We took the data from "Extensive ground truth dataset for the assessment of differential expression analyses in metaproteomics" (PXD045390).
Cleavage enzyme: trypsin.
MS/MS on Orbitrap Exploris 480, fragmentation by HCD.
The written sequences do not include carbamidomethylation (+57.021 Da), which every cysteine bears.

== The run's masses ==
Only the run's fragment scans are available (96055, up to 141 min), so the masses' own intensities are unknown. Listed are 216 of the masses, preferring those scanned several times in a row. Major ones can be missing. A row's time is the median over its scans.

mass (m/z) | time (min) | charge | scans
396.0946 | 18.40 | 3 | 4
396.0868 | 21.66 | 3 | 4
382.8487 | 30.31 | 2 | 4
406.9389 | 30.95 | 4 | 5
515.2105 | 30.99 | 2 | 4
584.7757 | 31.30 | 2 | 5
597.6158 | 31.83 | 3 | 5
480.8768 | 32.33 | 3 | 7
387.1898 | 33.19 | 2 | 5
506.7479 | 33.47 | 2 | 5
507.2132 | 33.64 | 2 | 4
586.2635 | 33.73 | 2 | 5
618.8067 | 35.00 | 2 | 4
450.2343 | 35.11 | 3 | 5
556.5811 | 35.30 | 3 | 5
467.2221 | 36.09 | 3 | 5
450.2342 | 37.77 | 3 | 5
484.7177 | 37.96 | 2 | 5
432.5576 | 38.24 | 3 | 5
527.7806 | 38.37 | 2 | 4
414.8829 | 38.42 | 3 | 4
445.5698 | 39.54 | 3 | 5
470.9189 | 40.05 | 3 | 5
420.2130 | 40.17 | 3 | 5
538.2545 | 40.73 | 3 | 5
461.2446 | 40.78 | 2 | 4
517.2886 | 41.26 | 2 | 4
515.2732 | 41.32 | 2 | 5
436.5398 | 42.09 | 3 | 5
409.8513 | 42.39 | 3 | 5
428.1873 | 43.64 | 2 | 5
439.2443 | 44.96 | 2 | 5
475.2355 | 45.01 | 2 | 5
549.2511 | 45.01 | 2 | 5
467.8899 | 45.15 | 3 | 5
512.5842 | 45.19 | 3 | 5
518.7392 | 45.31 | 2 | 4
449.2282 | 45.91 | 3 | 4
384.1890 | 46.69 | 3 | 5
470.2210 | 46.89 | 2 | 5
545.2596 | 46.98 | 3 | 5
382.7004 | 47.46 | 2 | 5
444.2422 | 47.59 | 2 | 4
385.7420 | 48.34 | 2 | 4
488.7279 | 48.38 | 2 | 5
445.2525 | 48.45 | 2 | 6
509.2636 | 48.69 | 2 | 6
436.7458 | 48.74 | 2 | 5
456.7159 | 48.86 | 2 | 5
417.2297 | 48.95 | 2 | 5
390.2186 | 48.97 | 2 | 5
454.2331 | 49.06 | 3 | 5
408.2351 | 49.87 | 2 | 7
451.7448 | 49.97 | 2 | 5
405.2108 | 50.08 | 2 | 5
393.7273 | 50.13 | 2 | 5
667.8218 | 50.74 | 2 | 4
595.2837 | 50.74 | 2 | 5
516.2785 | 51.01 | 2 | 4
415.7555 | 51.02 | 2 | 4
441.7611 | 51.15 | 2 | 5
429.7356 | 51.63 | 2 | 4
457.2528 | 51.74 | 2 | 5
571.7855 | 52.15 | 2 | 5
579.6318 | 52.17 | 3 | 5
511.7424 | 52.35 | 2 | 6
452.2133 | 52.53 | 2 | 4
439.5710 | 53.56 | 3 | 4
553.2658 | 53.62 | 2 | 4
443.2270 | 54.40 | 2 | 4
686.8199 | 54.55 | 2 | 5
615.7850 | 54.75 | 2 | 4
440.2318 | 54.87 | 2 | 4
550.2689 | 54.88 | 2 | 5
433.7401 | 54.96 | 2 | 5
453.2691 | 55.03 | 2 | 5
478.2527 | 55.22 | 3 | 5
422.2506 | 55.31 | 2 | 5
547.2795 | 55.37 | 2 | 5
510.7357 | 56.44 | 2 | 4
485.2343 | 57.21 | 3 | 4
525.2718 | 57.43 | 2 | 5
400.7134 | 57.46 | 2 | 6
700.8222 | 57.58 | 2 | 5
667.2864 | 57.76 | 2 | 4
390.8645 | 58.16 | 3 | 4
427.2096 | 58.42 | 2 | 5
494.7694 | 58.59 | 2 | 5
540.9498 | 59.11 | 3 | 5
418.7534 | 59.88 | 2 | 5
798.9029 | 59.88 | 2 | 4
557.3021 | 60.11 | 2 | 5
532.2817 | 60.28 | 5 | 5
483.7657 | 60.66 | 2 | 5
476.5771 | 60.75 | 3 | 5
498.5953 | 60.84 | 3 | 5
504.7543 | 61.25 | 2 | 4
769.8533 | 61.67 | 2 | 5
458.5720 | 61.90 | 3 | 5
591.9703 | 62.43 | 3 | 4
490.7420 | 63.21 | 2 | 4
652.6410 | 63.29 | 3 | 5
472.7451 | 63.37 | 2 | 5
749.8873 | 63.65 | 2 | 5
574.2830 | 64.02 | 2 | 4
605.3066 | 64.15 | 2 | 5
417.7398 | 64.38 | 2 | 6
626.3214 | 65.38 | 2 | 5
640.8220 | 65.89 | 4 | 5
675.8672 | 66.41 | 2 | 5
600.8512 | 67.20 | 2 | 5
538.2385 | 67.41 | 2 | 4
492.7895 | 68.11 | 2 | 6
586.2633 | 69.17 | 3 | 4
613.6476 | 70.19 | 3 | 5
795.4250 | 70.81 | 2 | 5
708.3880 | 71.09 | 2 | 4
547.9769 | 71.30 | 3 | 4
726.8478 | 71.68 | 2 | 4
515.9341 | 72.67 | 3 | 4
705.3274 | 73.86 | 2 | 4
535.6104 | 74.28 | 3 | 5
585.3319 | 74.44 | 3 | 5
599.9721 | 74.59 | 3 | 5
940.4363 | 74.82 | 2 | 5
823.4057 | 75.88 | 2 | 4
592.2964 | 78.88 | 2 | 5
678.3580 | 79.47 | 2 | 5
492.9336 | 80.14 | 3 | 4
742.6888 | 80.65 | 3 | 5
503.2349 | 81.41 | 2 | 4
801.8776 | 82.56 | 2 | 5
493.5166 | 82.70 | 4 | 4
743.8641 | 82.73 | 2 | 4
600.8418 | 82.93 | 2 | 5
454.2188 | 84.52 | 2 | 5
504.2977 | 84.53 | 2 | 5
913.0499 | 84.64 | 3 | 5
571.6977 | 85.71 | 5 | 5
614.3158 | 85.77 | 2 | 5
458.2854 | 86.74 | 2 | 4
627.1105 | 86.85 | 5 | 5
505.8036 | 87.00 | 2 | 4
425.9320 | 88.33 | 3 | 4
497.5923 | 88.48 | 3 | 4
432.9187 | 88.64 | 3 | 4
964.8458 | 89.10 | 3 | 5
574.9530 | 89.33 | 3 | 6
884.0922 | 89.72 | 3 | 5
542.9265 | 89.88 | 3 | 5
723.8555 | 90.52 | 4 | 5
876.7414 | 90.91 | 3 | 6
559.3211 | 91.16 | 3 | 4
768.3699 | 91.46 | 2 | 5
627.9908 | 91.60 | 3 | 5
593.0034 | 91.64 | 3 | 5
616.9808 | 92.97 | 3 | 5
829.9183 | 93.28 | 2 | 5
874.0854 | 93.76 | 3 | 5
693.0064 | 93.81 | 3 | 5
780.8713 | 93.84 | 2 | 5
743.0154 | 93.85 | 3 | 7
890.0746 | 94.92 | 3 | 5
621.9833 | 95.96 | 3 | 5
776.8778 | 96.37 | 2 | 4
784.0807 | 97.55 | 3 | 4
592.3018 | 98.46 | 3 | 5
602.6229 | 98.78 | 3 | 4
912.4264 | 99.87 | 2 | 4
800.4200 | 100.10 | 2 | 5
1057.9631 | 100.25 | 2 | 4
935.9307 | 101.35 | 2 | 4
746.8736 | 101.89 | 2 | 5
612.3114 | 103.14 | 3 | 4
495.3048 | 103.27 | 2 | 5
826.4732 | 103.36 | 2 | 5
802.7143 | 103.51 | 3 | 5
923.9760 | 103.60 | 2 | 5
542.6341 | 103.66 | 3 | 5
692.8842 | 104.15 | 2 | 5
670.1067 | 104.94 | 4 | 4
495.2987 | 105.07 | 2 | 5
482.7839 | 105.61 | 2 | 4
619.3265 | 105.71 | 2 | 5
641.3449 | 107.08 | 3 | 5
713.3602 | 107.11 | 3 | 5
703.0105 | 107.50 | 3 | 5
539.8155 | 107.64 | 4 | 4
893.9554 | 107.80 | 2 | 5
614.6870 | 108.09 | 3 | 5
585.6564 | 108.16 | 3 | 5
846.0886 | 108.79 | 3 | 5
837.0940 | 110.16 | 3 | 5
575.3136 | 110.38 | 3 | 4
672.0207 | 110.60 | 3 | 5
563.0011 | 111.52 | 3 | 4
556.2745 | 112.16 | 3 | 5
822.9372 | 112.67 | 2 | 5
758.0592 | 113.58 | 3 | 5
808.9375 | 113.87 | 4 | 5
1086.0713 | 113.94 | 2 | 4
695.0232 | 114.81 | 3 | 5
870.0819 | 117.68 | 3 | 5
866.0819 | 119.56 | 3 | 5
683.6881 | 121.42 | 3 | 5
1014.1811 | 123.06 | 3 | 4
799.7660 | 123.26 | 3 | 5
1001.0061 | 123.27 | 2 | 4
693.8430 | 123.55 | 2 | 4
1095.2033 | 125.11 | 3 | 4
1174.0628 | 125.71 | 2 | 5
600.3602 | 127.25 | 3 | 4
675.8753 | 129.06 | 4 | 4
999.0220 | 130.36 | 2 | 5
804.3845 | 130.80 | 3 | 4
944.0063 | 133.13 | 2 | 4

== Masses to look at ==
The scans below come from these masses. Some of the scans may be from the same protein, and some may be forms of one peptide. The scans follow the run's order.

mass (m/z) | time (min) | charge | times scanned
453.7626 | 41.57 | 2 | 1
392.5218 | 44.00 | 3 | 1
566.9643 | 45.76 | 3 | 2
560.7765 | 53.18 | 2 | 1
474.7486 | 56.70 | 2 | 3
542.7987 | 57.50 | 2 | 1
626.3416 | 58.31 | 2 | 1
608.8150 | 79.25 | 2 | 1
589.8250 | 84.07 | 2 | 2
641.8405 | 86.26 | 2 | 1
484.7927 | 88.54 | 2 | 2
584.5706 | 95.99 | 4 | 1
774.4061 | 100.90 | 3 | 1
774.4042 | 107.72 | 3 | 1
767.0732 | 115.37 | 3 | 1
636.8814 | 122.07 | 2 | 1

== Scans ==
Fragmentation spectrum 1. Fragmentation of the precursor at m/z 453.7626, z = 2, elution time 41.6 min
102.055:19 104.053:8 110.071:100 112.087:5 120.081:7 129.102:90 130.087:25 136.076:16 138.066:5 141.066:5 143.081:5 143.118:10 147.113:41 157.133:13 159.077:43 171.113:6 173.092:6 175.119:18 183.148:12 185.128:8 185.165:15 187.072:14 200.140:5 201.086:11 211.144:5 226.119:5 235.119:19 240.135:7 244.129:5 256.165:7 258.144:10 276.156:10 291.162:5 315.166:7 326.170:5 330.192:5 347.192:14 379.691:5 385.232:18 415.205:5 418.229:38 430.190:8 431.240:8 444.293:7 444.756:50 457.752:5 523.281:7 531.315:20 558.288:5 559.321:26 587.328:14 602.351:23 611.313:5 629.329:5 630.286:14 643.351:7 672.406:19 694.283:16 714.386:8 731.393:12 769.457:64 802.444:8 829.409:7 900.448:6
Ranked matches:
1. HPIDVVAR (confidence 85%)
Source protein: AraC family transcriptional regulator (RL4053, Q1MBY9, Rhizobium johnstonii)
Fragment assignments:
| m/z | ion |
|---|---|
| 110.071 | immonium H |
| 769.457 | y7 |
| 444.756 | parent-H2O²⁺ |
| 559.321 | y5 |
| 235.119 | b2 |
| 672.406 | y6 |
| 175.119 | y1 |
| 385.232 | y7²⁺ |
| 444.293 | y4 |
| 643.351 | b6-H2O |
| 330.192 | b3-H2O |
| 112.087 | immonium R-NH3 |
| 326.170 | PID internal |
Further peaks fit a co-eluting peptide: DAKDKAEALAAEK (3+), giving y1 147.113, b2 187.072, y2 276.156, b3 315.166, y3 347.192, y4 418.229, y5 531.315, b5 558.288, y6 602.351, b6 629.329, y7 731.393, b8 829.409

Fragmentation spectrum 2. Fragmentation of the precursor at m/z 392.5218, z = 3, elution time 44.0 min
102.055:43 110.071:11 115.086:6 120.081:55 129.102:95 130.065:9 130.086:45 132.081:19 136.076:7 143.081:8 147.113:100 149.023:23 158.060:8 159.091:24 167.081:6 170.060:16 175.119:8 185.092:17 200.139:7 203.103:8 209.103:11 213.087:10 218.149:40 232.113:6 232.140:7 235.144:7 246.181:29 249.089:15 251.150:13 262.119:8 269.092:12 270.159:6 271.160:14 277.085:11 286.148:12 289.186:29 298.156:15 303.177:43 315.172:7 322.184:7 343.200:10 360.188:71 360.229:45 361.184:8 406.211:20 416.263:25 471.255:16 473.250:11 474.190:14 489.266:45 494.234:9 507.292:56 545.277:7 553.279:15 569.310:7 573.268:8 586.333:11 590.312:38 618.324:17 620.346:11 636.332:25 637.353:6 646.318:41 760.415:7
Ranked matches:
1. LHDQEFCVK (confidence 99%)
Source protein: CheW-like domain family protein (cheW, A0A154ILT0, Rhizobium leguminosarum)
Fragment assignments:
| m/z | ion |
|---|---|
| 147.113 | y1 |
| 129.102 | y1-H2O |
| 120.081 | immonium F |
| 130.086 | y1-NH3 |
| 102.055 | immonium E |
| 246.181 | y2 |
| 406.211 | y3 |
| 553.279 | y4 |
| 251.150 | b2 |
| 110.071 | immonium H |
| 494.234 | b4 |
Further peaks fit a co-eluting peptide: KKPMAGFIAGR (3+), giving y1 175.119, y2 232.140, y3 303.177, y4 416.263, y6 620.346, b7 760.415

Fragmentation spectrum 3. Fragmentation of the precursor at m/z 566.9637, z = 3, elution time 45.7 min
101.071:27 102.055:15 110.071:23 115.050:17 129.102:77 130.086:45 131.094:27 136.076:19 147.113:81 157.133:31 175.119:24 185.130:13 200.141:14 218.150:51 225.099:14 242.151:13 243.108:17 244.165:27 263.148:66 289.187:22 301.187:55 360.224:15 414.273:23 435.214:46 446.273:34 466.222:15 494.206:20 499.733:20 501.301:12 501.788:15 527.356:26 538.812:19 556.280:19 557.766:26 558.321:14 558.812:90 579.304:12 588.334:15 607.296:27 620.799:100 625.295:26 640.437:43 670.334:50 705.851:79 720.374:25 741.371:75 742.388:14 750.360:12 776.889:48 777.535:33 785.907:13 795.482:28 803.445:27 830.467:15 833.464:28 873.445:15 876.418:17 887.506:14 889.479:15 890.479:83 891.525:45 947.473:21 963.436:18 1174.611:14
Ranked matches:
1. RRPDGTADEIEVAAAK (confidence 99%)
Source protein: Glutathione S-transferase (RL2759, Q1MFM6, Rhizobium johnstonii)
Fragment assignments:
| m/z | ion |
|---|---|
| 620.799 | b11²⁺ |
| 147.113 | y1 |
| 705.851 | b13²⁺ |
| 129.102 | y1-H2O |
| 741.371 | b14²⁺ |
| 263.148 | b4²⁺ |
| 218.150 | y2 |
| 670.334 | b12²⁺ |
| 776.889 | b15²⁺ |
| 435.214 | b8²⁺ |
| 130.086 | y1-NH3 |
| 289.187 | y3 |
| 499.733 | b9²⁺ |
| 556.280 | b10²⁺ |
| 830.467 | y8 |
| 588.334 | y6 |
| 102.055 | immonium E |
| 360.224 | y4 |
| 200.141 | y2-H2O |
| 242.151 | VAA internal |

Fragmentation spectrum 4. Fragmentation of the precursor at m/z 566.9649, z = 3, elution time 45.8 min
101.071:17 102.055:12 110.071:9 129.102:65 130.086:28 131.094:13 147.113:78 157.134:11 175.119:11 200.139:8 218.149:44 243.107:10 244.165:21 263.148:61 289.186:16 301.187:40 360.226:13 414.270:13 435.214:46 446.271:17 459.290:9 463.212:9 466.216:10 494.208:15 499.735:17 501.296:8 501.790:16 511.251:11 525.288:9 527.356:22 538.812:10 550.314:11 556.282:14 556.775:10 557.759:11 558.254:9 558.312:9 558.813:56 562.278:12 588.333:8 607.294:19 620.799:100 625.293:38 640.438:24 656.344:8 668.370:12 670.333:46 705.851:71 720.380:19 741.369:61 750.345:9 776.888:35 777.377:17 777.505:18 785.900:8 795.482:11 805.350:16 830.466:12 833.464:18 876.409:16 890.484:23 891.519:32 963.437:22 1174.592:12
Same precursor as scan 3 and at about the same time. Recurring here: scan 3's b14²⁺, b15²⁺, y1, y2, y3, y4, y6 and y8.
Ranked matches:
1. RRPDGTADEIEVAAAK (confidence 99%)
Source protein: Glutathione S-transferase (RL2759, Q1MFM6, Rhizobium johnstonii)
Fragment assignments:
| m/z | ion |
|---|---|
| 620.799 | b11²⁺ |
| 147.113 | y1 |
| 705.851 | b13²⁺ |
| 129.102 | y1-H2O |
| 263.148 | b4²⁺ |
| 741.369 | b14²⁺ |
| 670.333 | b12²⁺ |
| 435.214 | b8²⁺ |
| 218.149 | y2 |
| 776.888 | b15²⁺ |
| 130.086 | y1-NH3 |
| 499.735 | b9²⁺ |
| 289.186 | y3 |
| 556.282 | b10²⁺ |
| 360.226 | y4 |
| 1174.592 | y12 |
| 830.466 | y8 |
| 102.055 | immonium E |
| 525.288 | b4 |
| 459.290 | y5 |
| 588.333 | y6 |
| 200.139 | y2-H2O |

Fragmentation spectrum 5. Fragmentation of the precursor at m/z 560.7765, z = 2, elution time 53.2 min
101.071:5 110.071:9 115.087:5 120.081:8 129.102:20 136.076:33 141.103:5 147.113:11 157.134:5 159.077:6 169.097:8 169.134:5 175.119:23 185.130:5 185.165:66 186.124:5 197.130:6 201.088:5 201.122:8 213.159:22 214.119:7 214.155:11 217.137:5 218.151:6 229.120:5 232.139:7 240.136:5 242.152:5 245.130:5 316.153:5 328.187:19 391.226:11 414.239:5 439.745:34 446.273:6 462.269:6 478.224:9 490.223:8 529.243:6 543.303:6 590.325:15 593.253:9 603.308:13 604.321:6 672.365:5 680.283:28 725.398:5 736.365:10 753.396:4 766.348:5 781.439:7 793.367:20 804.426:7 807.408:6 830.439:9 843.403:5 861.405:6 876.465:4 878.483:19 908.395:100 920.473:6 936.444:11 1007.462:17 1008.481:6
Ranked matches:
1. IVDLSDESSR (confidence 99%)
Source protein: Glutathione S-transferase (RL2759, Q1MFM6, Rhizobium johnstonii)
Fragment assignments:
| m/z | ion |
|---|---|
| 908.395 | y8 |
| 185.165 | a2 |
| 680.283 | y6 |
| 175.119 | y1 |
| 213.159 | b2 |
| 793.367 | y7 |
| 328.187 | b3 |
| 1007.462 | y9 |
| 478.224 | y4 |
| 593.253 | y5 |
| 201.122 | LS internal |
| 229.120 | DL internal |

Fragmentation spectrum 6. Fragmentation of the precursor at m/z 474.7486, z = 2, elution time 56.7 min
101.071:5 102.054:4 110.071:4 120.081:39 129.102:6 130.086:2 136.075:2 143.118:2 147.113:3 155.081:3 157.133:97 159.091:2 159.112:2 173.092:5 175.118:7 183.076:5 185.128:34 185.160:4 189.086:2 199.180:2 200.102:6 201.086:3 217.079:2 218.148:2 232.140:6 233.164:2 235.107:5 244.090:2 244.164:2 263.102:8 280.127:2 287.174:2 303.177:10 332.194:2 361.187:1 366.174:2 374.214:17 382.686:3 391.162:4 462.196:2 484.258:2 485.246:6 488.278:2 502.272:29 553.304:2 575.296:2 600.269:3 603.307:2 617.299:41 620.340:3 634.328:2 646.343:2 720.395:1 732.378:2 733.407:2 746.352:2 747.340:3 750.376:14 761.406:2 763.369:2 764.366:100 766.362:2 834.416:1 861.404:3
Ranked matches:
1. TAAM(+15.99)LAAQR (confidence 55%)
Source protein: Uncharacterized protein (A4U53_19615, A0A179BT49, Rhizobium leguminosarum), if the peptide is right
Fragment assignments:
| m/z | ion |
|---|---|
| 374.214 | y3 |
| 303.177 | y2 |
| 175.118 | y1 |
| 101.071 | immonium Q |
| 173.092 | b2 |
| 391.162 | b4 |
| 155.081 | b2-H2O |

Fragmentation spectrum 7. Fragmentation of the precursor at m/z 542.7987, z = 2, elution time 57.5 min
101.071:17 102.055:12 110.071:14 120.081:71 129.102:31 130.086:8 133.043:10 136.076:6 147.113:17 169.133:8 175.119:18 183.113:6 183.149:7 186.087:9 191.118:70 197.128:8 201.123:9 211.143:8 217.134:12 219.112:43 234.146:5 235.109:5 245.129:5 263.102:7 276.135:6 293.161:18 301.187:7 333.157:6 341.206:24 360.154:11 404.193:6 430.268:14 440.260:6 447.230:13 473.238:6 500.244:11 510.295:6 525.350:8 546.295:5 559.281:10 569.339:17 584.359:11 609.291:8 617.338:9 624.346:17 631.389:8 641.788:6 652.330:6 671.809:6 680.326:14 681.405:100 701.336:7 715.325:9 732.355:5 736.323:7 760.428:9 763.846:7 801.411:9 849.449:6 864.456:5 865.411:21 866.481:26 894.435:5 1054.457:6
Ranked matches:
1. AFGQPPQAIR (confidence 99%)
Source protein: AraC family transcriptional regulator (RL4053, Q1MBY9, Rhizobium johnstonii)
Fragment assignments:
| m/z | ion |
|---|---|
| 681.405 | y6 |
| 120.081 | immonium F |
| 191.118 | a2 |
| 219.112 | b2 |
| 866.481 | y8 |
| 341.206 | y6²⁺ |
| 175.119 | y1 |
| 101.071 | immonium Q |
| 584.359 | y5 |
| 186.087 | GQ internal |
| 333.157 | FGQ internal |
| 404.193 | b4 |
| 276.135 | b3 |
| 849.449 | y8-NH3 |

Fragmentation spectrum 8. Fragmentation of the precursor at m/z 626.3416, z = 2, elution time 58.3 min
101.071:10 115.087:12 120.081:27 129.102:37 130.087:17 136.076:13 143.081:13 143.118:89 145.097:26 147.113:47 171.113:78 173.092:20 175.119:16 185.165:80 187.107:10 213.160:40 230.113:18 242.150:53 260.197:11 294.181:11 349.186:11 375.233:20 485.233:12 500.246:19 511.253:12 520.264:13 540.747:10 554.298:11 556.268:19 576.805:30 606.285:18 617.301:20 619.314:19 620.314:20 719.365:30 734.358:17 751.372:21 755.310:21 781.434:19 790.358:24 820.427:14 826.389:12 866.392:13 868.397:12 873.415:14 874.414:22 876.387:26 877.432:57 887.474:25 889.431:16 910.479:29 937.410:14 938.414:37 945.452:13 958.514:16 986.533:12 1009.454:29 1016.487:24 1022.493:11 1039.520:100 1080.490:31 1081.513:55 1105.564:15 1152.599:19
Ranked matches:
1. VLEEARPYFK (confidence 99%)
Source protein: Glutathione S-transferase (RL2759, Q1MFM6, Rhizobium johnstonii)
Fragment assignments:
| m/z | ion |
|---|---|
| 1039.520 | y8 |
| 185.165 | a2 |
| 147.113 | y1 |
| 213.160 | b2 |
| 129.102 | y1-H2O |
| 576.805 | y9²⁺ |
| 910.479 | y7 |
| 120.081 | immonium F |
| 1152.599 | y9 |
| 781.434 | y6 |
| 130.087 | y1-NH3 |
| 1105.564 | b9 |
| 520.264 | y8²⁺ |
| 136.076 | immonium Y |
| 511.253 | y8-H2O²⁺ |
| 294.181 | y2 |
| 1022.493 | y8-NH3 |
| 554.298 | y4 |
Further peaks fit a co-eluting peptide: TAGFGTLETNSR (2+), giving b2 173.092, y1 175.119, b3 230.113, y5 606.285, y6 719.365, y8 877.432

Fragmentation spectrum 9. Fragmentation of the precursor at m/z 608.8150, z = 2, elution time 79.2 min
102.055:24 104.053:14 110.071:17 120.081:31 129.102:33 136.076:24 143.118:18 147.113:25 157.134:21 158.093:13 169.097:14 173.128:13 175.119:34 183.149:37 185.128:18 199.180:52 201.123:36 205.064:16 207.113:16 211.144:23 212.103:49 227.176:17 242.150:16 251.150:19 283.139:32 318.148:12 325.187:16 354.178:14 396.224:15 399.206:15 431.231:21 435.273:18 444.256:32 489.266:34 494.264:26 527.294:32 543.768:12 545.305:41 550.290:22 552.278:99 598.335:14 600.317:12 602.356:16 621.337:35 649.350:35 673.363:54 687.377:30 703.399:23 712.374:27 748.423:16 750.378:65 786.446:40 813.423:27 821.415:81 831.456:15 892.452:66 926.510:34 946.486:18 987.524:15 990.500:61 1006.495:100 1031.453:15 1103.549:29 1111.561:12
Ranked matches:
1. LPNAAEADFIR (confidence 90%)
Source protein: AraC family transcriptional regulator (RL4053, Q1MBY9, Rhizobium johnstonii)
Fragment assignments:
| m/z | ion |
|---|---|
| 1006.495 | y9 |
| 552.278 | y10²⁺ |
| 821.415 | y7 |
| 892.452 | y8 |
| 750.378 | y6 |
| 183.149 | a2 |
| 621.337 | y5 |
| 175.119 | y1 |
| 283.139 | PNA internal |
| 120.081 | immonium F |
| 1103.549 | y10 |
| 102.055 | immonium E |
| 211.144 | b2 |
| 435.273 | y3 |
| 325.187 | b3 |
| 396.224 | b4 |
| 354.178 | PNAA internal |
| 158.093 | y1-NH3 |
| 543.768 | y10-NH3²⁺ |
Further peaks fit a co-eluting peptide: LLGM(+15.99)IQTPATR (2+), giving b2 227.176, b4 431.231, y4 444.256, y5 545.305, y6 673.363, y7 786.446, y9 990.500

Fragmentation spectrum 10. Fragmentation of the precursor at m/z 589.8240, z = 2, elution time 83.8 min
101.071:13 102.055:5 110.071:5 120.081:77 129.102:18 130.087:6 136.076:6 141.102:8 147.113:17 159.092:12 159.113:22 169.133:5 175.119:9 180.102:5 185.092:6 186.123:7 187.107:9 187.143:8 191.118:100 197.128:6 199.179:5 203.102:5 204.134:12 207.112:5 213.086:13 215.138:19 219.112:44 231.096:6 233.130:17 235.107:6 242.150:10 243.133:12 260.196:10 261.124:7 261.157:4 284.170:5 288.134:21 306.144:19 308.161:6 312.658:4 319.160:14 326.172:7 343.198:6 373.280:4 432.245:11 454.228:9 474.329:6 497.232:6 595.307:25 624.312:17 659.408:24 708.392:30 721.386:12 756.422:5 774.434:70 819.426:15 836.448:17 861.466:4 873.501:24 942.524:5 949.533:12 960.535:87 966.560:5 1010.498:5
Ranked matches:
1. AFSVDGQTILK (confidence 99%)
Source protein: Nitrogen regulatory IIA protein (EIIA Ntr) (pRL110376, Q1M610, Rhizobium johnstonii)
Fragment assignments:
| m/z | ion |
|---|---|
| 191.118 | a2 |
| 960.535 | y9 |
| 120.081 | immonium F |
| 774.434 | y7 |
| 219.112 | b2 |
| 659.408 | y6 |
| 873.501 | y8 |
| 159.113 | SV-CO internal |
| 288.134 | b3-H2O |
| 306.144 | b3 |
| 215.138 | TI internal |
| 129.102 | y1-H2O |
| 147.113 | y1 |
| 101.071 | immonium Q |
| 260.196 | y2 |
| 187.107 | SV internal |
| 187.143 | TI-CO internal |
| 474.329 | y4 |
| 343.198 | QTI internal |
| 130.087 | y1-NH3 |
| 197.128 | TI-H2O internal |
| 235.107 | FS internal |
| 207.112 | FS-CO internal |
| 756.422 | y7-H2O |
| 942.524 | y9-H2O |
| 373.280 | y3 |
Further peaks fit a co-eluting peptide: ETLQLYLDGK (2+), giving y2 204.134, b2 231.096, y3 319.160, y4 432.245, y5 595.307, y6 708.392, y7 836.448, b7 861.466, y8 949.533

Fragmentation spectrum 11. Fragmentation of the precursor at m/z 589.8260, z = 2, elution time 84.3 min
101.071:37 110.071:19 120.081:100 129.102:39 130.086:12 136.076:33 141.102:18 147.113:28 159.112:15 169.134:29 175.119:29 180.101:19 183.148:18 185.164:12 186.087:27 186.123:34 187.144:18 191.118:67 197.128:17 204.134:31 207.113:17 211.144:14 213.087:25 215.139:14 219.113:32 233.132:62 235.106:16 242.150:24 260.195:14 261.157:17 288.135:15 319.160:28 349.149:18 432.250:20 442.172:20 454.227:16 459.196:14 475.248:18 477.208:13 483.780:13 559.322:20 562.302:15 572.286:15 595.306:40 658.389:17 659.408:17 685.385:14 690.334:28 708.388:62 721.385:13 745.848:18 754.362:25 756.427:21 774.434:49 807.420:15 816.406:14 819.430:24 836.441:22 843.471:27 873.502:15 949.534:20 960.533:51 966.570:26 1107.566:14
The same precursor as scan 10 and at about the same time. Recurring here: that scan's b2, y1, y2, y6, y7, y8 and y9.
Ranked matches:
1. AFSVDGQTILK (confidence 99%)
Source protein: Nitrogen regulatory IIA protein (EIIA Ntr) (pRL110376, Q1M610, Rhizobium johnstonii)
Fragment assignments:
| m/z | ion |
|---|---|
| 120.081 | immonium F |
| 191.118 | a2 |
| 960.533 | y9 |
| 774.434 | y7 |
| 129.102 | y1-H2O |
| 101.071 | immonium Q |
| 219.113 | b2 |
| 147.113 | y1 |
| 756.427 | y7-H2O |
| 659.408 | y6 |
| 288.135 | b3-H2O |
| 873.502 | y8 |
| 260.195 | y2 |
| 130.086 | y1-NH3 |

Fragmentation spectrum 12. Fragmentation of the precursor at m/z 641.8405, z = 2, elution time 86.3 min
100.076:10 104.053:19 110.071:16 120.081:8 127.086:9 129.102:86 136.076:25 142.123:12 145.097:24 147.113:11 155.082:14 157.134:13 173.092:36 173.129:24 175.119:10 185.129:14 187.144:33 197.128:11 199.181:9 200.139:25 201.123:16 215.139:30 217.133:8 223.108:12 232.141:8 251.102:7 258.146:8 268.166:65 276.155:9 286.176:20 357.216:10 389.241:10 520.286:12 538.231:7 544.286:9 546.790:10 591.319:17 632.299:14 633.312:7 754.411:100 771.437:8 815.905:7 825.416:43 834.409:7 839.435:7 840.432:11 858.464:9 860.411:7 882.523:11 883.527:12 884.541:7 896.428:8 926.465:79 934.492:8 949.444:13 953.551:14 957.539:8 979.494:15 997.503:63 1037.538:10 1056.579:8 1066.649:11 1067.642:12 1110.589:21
Ranked matches:
1. ATLATAYAMIEK (confidence 99%)
Source protein: Glutathione S-transferase (RL2759, Q1MFM6, Rhizobium johnstonii)
Fragment assignments:
| m/z | ion |
|---|---|
| 129.102 | y1-H2O |
| 926.465 | y8 |
| 268.166 | b3-H2O |
| 997.503 | y9 |
| 825.416 | y7 |
| 173.092 | b2 |
| 187.144 | TL-CO internal |
| 215.139 | TL internal |
| 136.076 | immonium Y |
| 145.097 | a2 |
| 1110.589 | y10 |
| 286.176 | b3 |
| 104.053 | immonium M |
| 591.319 | y5 |
| 979.494 | y9-H2O |
| 155.082 | b2-H2O |
| 185.129 | LA internal |
| 157.134 | LA-CO internal |
| 520.286 | y4 |
| 147.113 | y1 |
| 197.128 | TL-H2O internal |
| 389.241 | y3 |
| 546.790 | y10-H2O²⁺ |
| 357.216 | b4 |
| 276.155 | y2 |
| 258.146 | y2-H2O |

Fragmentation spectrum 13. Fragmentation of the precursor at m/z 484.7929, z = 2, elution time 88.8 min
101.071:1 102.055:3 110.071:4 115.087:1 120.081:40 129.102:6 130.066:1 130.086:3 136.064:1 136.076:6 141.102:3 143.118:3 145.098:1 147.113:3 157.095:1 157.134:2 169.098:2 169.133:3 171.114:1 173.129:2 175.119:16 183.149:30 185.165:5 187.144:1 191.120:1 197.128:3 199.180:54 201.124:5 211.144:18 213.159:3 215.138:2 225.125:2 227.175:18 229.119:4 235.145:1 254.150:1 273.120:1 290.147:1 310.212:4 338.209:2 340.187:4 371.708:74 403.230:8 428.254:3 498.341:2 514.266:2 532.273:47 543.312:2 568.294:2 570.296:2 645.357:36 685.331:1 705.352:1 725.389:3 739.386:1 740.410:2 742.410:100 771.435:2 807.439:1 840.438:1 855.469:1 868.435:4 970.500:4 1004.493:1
Ranked matches:
1. LLPLEIDR (confidence 98%)
Source protein: Glutathione S-transferase (RL2759, Q1MFM6, Rhizobium johnstonii)
Fragment assignments:
| m/z | ion |
|---|---|
| 742.410 | y6 |
| 371.708 | y6²⁺ |
| 199.180 | a2 |
| 532.273 | y4 |
| 645.357 | y5 |
| 183.149 | LP-CO internal |
| 211.144 | LP internal |
| 227.175 | b2 |
| 175.119 | y1 |
| 403.230 | y3 |
| 201.124 | ID-CO internal |
| 340.187 | PLE internal |
| 229.119 | ID internal |
| 102.055 | immonium E |
| 428.254 | y7²⁺ |
| 725.389 | y6-NH3 |
| 568.294 | PLEID internal |
| 514.266 | y4-H2O |
| 273.120 | y2-NH3 |
| 290.147 | y2 |

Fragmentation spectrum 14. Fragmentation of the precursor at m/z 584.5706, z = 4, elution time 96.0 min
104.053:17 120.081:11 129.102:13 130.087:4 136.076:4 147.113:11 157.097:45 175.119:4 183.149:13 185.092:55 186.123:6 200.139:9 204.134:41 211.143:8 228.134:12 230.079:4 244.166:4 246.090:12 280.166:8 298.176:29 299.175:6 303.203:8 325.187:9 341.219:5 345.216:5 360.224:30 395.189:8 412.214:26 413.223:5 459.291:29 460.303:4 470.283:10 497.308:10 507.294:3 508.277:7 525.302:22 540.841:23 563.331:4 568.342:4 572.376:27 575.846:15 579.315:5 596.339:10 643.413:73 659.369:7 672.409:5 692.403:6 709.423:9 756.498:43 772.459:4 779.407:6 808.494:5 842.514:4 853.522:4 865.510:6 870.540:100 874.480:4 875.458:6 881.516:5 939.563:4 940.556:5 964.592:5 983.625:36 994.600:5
Ranked matches:
1. MNLPNIIRPEHTFIGVSAPTK (confidence 90%)
Source protein: Nitrogen regulatory IIA protein (EIIA Ntr) (pRL110376, Q1M610, Rhizobium johnstonii)
Fragment assignments:
| m/z | ion |
|---|---|
| 525.302 | b9²⁺ |
| 104.053 | immonium M |
| 129.102 | y1-H2O |
| 246.090 | b2 |
| 147.113 | y1 |
| 120.081 | immonium F |
| 659.369 | y7 |
| 779.407 | b7-NH3 |
| 345.216 | y3 |
| 579.315 | y11²⁺ |
| 772.459 | y8 |
| 874.480 | y16-H2O²⁺ |
| 130.087 | y1-NH3 |
Further peaks fit a co-eluting peptide: SPINLAIVGVGK (2+), giving b2 185.092, y2 204.134, b3 298.176, y3 303.203, y4 360.224, y5 459.291, y6 572.376, b6 596.339, y7 643.413, b7 709.423, y8 756.498, b8 808.494, b9 865.510, y9 870.540, y10 983.625

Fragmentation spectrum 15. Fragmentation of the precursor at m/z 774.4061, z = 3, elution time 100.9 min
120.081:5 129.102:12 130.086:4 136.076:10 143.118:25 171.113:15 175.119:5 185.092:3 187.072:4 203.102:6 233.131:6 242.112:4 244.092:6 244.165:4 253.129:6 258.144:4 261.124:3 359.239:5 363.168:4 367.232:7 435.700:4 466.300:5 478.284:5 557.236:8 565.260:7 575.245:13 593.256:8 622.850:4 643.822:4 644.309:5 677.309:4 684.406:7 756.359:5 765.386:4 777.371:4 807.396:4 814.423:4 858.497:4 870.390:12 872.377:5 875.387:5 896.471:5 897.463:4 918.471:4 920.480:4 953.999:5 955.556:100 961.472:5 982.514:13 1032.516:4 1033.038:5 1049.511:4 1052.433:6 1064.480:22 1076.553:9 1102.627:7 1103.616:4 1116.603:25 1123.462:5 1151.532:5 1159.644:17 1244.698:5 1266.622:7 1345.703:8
Ranked matches:
1. LGSTGIGNGIAIPHAAIDAMTSPR at M+1 (confidence 65%)
2. LGSTGIGN(+0.98)GIAIPHAAIDAMTSPR (confidence 5%)
Deamidation and a 13C precursor both add about 1 Da.
Source protein: Nitrogen regulatory IIA protein (EIIA Ntr) (pRL110376, Q1M610, Rhizobium johnstonii), if the peptide is right
Fragment assignments (best match):
| m/z | ion |
|---|---|
| 143.118 | a2 |
| 171.113 | b2 |
| 1266.622 | y12 |
| 644.309 | y6-H2O |
| 961.472 | y9 |
| 896.471 | y18²⁺ |
| 175.119 | y1 |
| 258.144 | b3 |
| 1032.516 | y10 |
| 777.371 | y7 |

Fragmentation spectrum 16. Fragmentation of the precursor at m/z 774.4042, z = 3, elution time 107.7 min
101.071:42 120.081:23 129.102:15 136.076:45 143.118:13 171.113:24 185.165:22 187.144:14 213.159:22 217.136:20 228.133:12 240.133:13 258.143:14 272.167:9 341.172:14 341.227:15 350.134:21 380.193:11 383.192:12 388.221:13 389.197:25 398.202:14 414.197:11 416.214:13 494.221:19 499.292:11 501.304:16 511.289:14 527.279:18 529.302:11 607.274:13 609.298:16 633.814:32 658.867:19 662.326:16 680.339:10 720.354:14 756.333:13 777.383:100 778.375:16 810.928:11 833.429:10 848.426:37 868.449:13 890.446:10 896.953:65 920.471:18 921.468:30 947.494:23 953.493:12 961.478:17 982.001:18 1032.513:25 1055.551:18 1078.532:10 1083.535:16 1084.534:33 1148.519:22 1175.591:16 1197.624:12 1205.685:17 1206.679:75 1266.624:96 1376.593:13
Ranked matches:
1. LGSTGIGN(+0.98)GIAIPHAAIDAMTSPR (confidence 98%)
Source protein: Nitrogen regulatory IIA protein (EIIA Ntr) (pRL110376, Q1M610, Rhizobium johnstonii)
Fragment assignments:
| m/z | ion |
|---|---|
| 1266.624 | y12 |
| 896.953 | y18²⁺ |
| 633.814 | y12²⁺ |
| 1032.513 | y10 |
| 171.113 | b2 |
| 982.001 | b21²⁺ |
| 961.478 | y9 |
| 662.326 | y6 |
| 501.304 | a6 |
| 398.202 | b5-H2O |
| 258.143 | b3 |
| 511.289 | b6-H2O |
| 388.221 | a5 |
| 868.449 | y17²⁺ |
| 240.133 | b3-H2O |
| 416.214 | b5 |
| 143.118 | a2 |
| 953.493 | y19²⁺ |
| 228.133 | GIG internal |
| 810.928 | y16²⁺ |
| 529.302 | b6 |
| 890.446 | y8 |
| 272.167 | y2 |

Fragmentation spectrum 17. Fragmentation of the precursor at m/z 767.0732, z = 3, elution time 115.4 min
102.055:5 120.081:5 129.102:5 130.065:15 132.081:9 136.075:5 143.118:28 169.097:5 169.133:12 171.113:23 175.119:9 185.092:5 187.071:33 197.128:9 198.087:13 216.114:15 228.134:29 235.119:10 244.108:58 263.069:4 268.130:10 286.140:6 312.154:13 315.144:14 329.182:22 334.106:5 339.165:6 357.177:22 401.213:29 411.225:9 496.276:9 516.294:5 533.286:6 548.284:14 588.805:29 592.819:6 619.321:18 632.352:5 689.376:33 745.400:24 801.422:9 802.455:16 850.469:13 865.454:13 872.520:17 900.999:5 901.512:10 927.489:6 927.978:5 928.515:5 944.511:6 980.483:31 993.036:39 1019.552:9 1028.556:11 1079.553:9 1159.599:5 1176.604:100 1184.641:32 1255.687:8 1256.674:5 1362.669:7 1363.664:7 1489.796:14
Ranked matches:
1. GWAPSTPIPHAPADVIGVMNLR (confidence 99%)
Source protein: CheW-like domain family protein (cheW, A0A154ILT0, Rhizobium leguminosarum)
Fragment assignments:
| m/z | ion |
|---|---|
| 244.108 | b2 |
| 993.036 | y19²⁺ |
| 689.376 | y6 |
| 1184.641 | y11 |
| 745.400 | y14²⁺ |
| 802.455 | y7 |
| 216.114 | a2 |
| 1489.796 | y14 |
| 315.144 | b3 |
| 850.469 | y16²⁺ |
| 1028.556 | y20²⁺ |
| 268.130 | PST-H2O internal |
| 175.119 | y1 |
| 1019.552 | y20-H2O²⁺ |
| 496.276 | PSTPI internal |
| 1255.687 | y12 |
| 533.286 | y4 |
| 286.140 | PST internal |
| 592.819 | y11²⁺ |
| 944.511 | y18²⁺ |
| 516.294 | PIPHA internal |
| 632.352 | y5 |
| 900.999 | y17²⁺ |
Further peaks fit a co-eluting peptide: GLGEPVDVFAFPER (2+), giving b2 171.113, b3 228.134, b4 357.177, y3 401.213, y4 548.284, y5 619.321, y7 865.454, y8 980.483, y9 1079.553, y10 1176.604, y12 1362.669

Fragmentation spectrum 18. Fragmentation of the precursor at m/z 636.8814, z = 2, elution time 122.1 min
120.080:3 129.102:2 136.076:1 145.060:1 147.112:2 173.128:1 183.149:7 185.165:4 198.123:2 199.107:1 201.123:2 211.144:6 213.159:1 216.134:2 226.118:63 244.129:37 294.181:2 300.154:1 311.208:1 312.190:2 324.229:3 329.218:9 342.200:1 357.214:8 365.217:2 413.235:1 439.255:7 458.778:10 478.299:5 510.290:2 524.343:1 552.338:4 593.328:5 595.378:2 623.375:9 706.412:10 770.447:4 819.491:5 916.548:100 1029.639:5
Ranked matches:
1. GSVIPIIDLAFK (confidence 99%)
Source protein: CheW-like domain family protein (cheW, A0A154ILT0, Rhizobium leguminosarum)
Fragment assignments:
| m/z | ion |
|---|---|
| 916.548 | y8 |
| 226.118 | b3-H2O |
| 244.129 | b3 |
| 458.778 | y8²⁺ |
| 706.412 | y6 |
| 329.218 | a4 |
| 623.375 | PIIDLA internal |
| 357.214 | b4 |
| 439.255 | PIID internal |
| 183.149 | IP-CO internal |
| 211.144 | IP internal |
| 819.491 | y7 |
| 593.328 | y5 |
| 478.299 | y4 |
| 1029.639 | y9 |
| 185.165 | VI-CO internal |
| 552.338 | PIIDL internal |
| 324.229 | IPI internal |
| 120.080 | immonium F |
| 294.181 | y2 |
| 216.134 | a3 |
| 147.112 | y1 |
| 365.217 | y3 |
| 129.102 | y1-H2O |
| 145.060 | b2 |
| 300.154 | DLA internal |
| 413.235 | IDLA internal |
| 213.159 | VI internal |
| 342.200 | IID internal |

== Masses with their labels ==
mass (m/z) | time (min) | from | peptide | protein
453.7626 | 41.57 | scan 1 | HPIDVVAR | AraC family transcriptional regulator (Q1MBY9)
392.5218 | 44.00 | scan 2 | LHDQEFCVK | cheW
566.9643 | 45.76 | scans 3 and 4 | RRPDGTADEIEVAAAK | Glutathione S-transferase (Q1MFM6)
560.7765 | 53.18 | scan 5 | IVDLSDESSR | Glutathione S-transferase (Q1MFM6)
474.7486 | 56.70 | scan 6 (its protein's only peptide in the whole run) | TAAM(+15.99)LAAQR (uncertain) | Uncharacterized protein (A0A179BT49), if the peptide is right (rests on one peptide)
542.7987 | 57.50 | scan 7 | AFGQPPQAIR | AraC family transcriptional regulator (Q1MBY9)
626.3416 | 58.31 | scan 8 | VLEEARPYFK | Glutathione S-transferase (Q1MFM6)
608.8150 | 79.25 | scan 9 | LPNAAEADFIR | AraC family transcriptional regulator (Q1MBY9)
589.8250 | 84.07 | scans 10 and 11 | AFSVDGQTILK | Nitrogen regulatory IIA protein (EIIA Ntr) (Q1M610)
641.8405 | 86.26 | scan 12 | ATLATAYAMIEK | Glutathione S-transferase (Q1MFM6)
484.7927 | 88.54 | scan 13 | LLPLEIDR | Glutathione S-transferase (Q1MFM6)
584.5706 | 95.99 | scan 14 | MNLPNIIRPEHTFIGVSAPTK | Nitrogen regulatory IIA protein (EIIA Ntr) (Q1M610)
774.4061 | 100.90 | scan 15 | LGSTGIGNGIAIPHAAIDAMTSPR at M+1 (uncertain) | Nitrogen regulatory IIA protein (EIIA Ntr) (Q1M610), if the peptide is right
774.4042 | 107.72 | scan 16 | LGSTGIGN(+0.98)GIAIPHAAIDAMTSPR | Nitrogen regulatory IIA protein (EIIA Ntr) (Q1M610)
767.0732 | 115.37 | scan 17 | GWAPSTPIPHAPADVIGVMNLR | cheW
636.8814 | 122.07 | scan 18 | GSVIPIIDLAFK | cheW

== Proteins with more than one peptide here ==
- Scans 1, 7 and 9: 3 peptides of AraC family transcriptional regulator (RL4053, Q1MBY9, Rhizobium johnstonii). These scans cover residues 80-90, 274-281 and 298-307 of its 316 residues.
- Scans 2, 17 and 18: 3 peptides of CheW-like domain family protein (cheW, A0A154ILT0, Rhizobium leguminosarum). These scans cover residues 21-29 and 38-71 of its 158 residues.
- Scans 3, 4, 5, 8, 12 and 13: 5 peptides of Glutathione S-transferase (RL2759, Q1MFM6, Rhizobium johnstonii). These scans cover residues 32-41, 85-92, 119-146 and 202-211 of its 228 residues.
- Scans 10, 11, 14 and 16: 3 peptides of Nitrogen regulatory IIA protein (EIIA Ntr) (pRL110376, Q1M610, Rhizobium johnstonii). These scans cover residues 1-21, 35-45 and 53-76 of its 151 residues. Scan 15 may belong here too.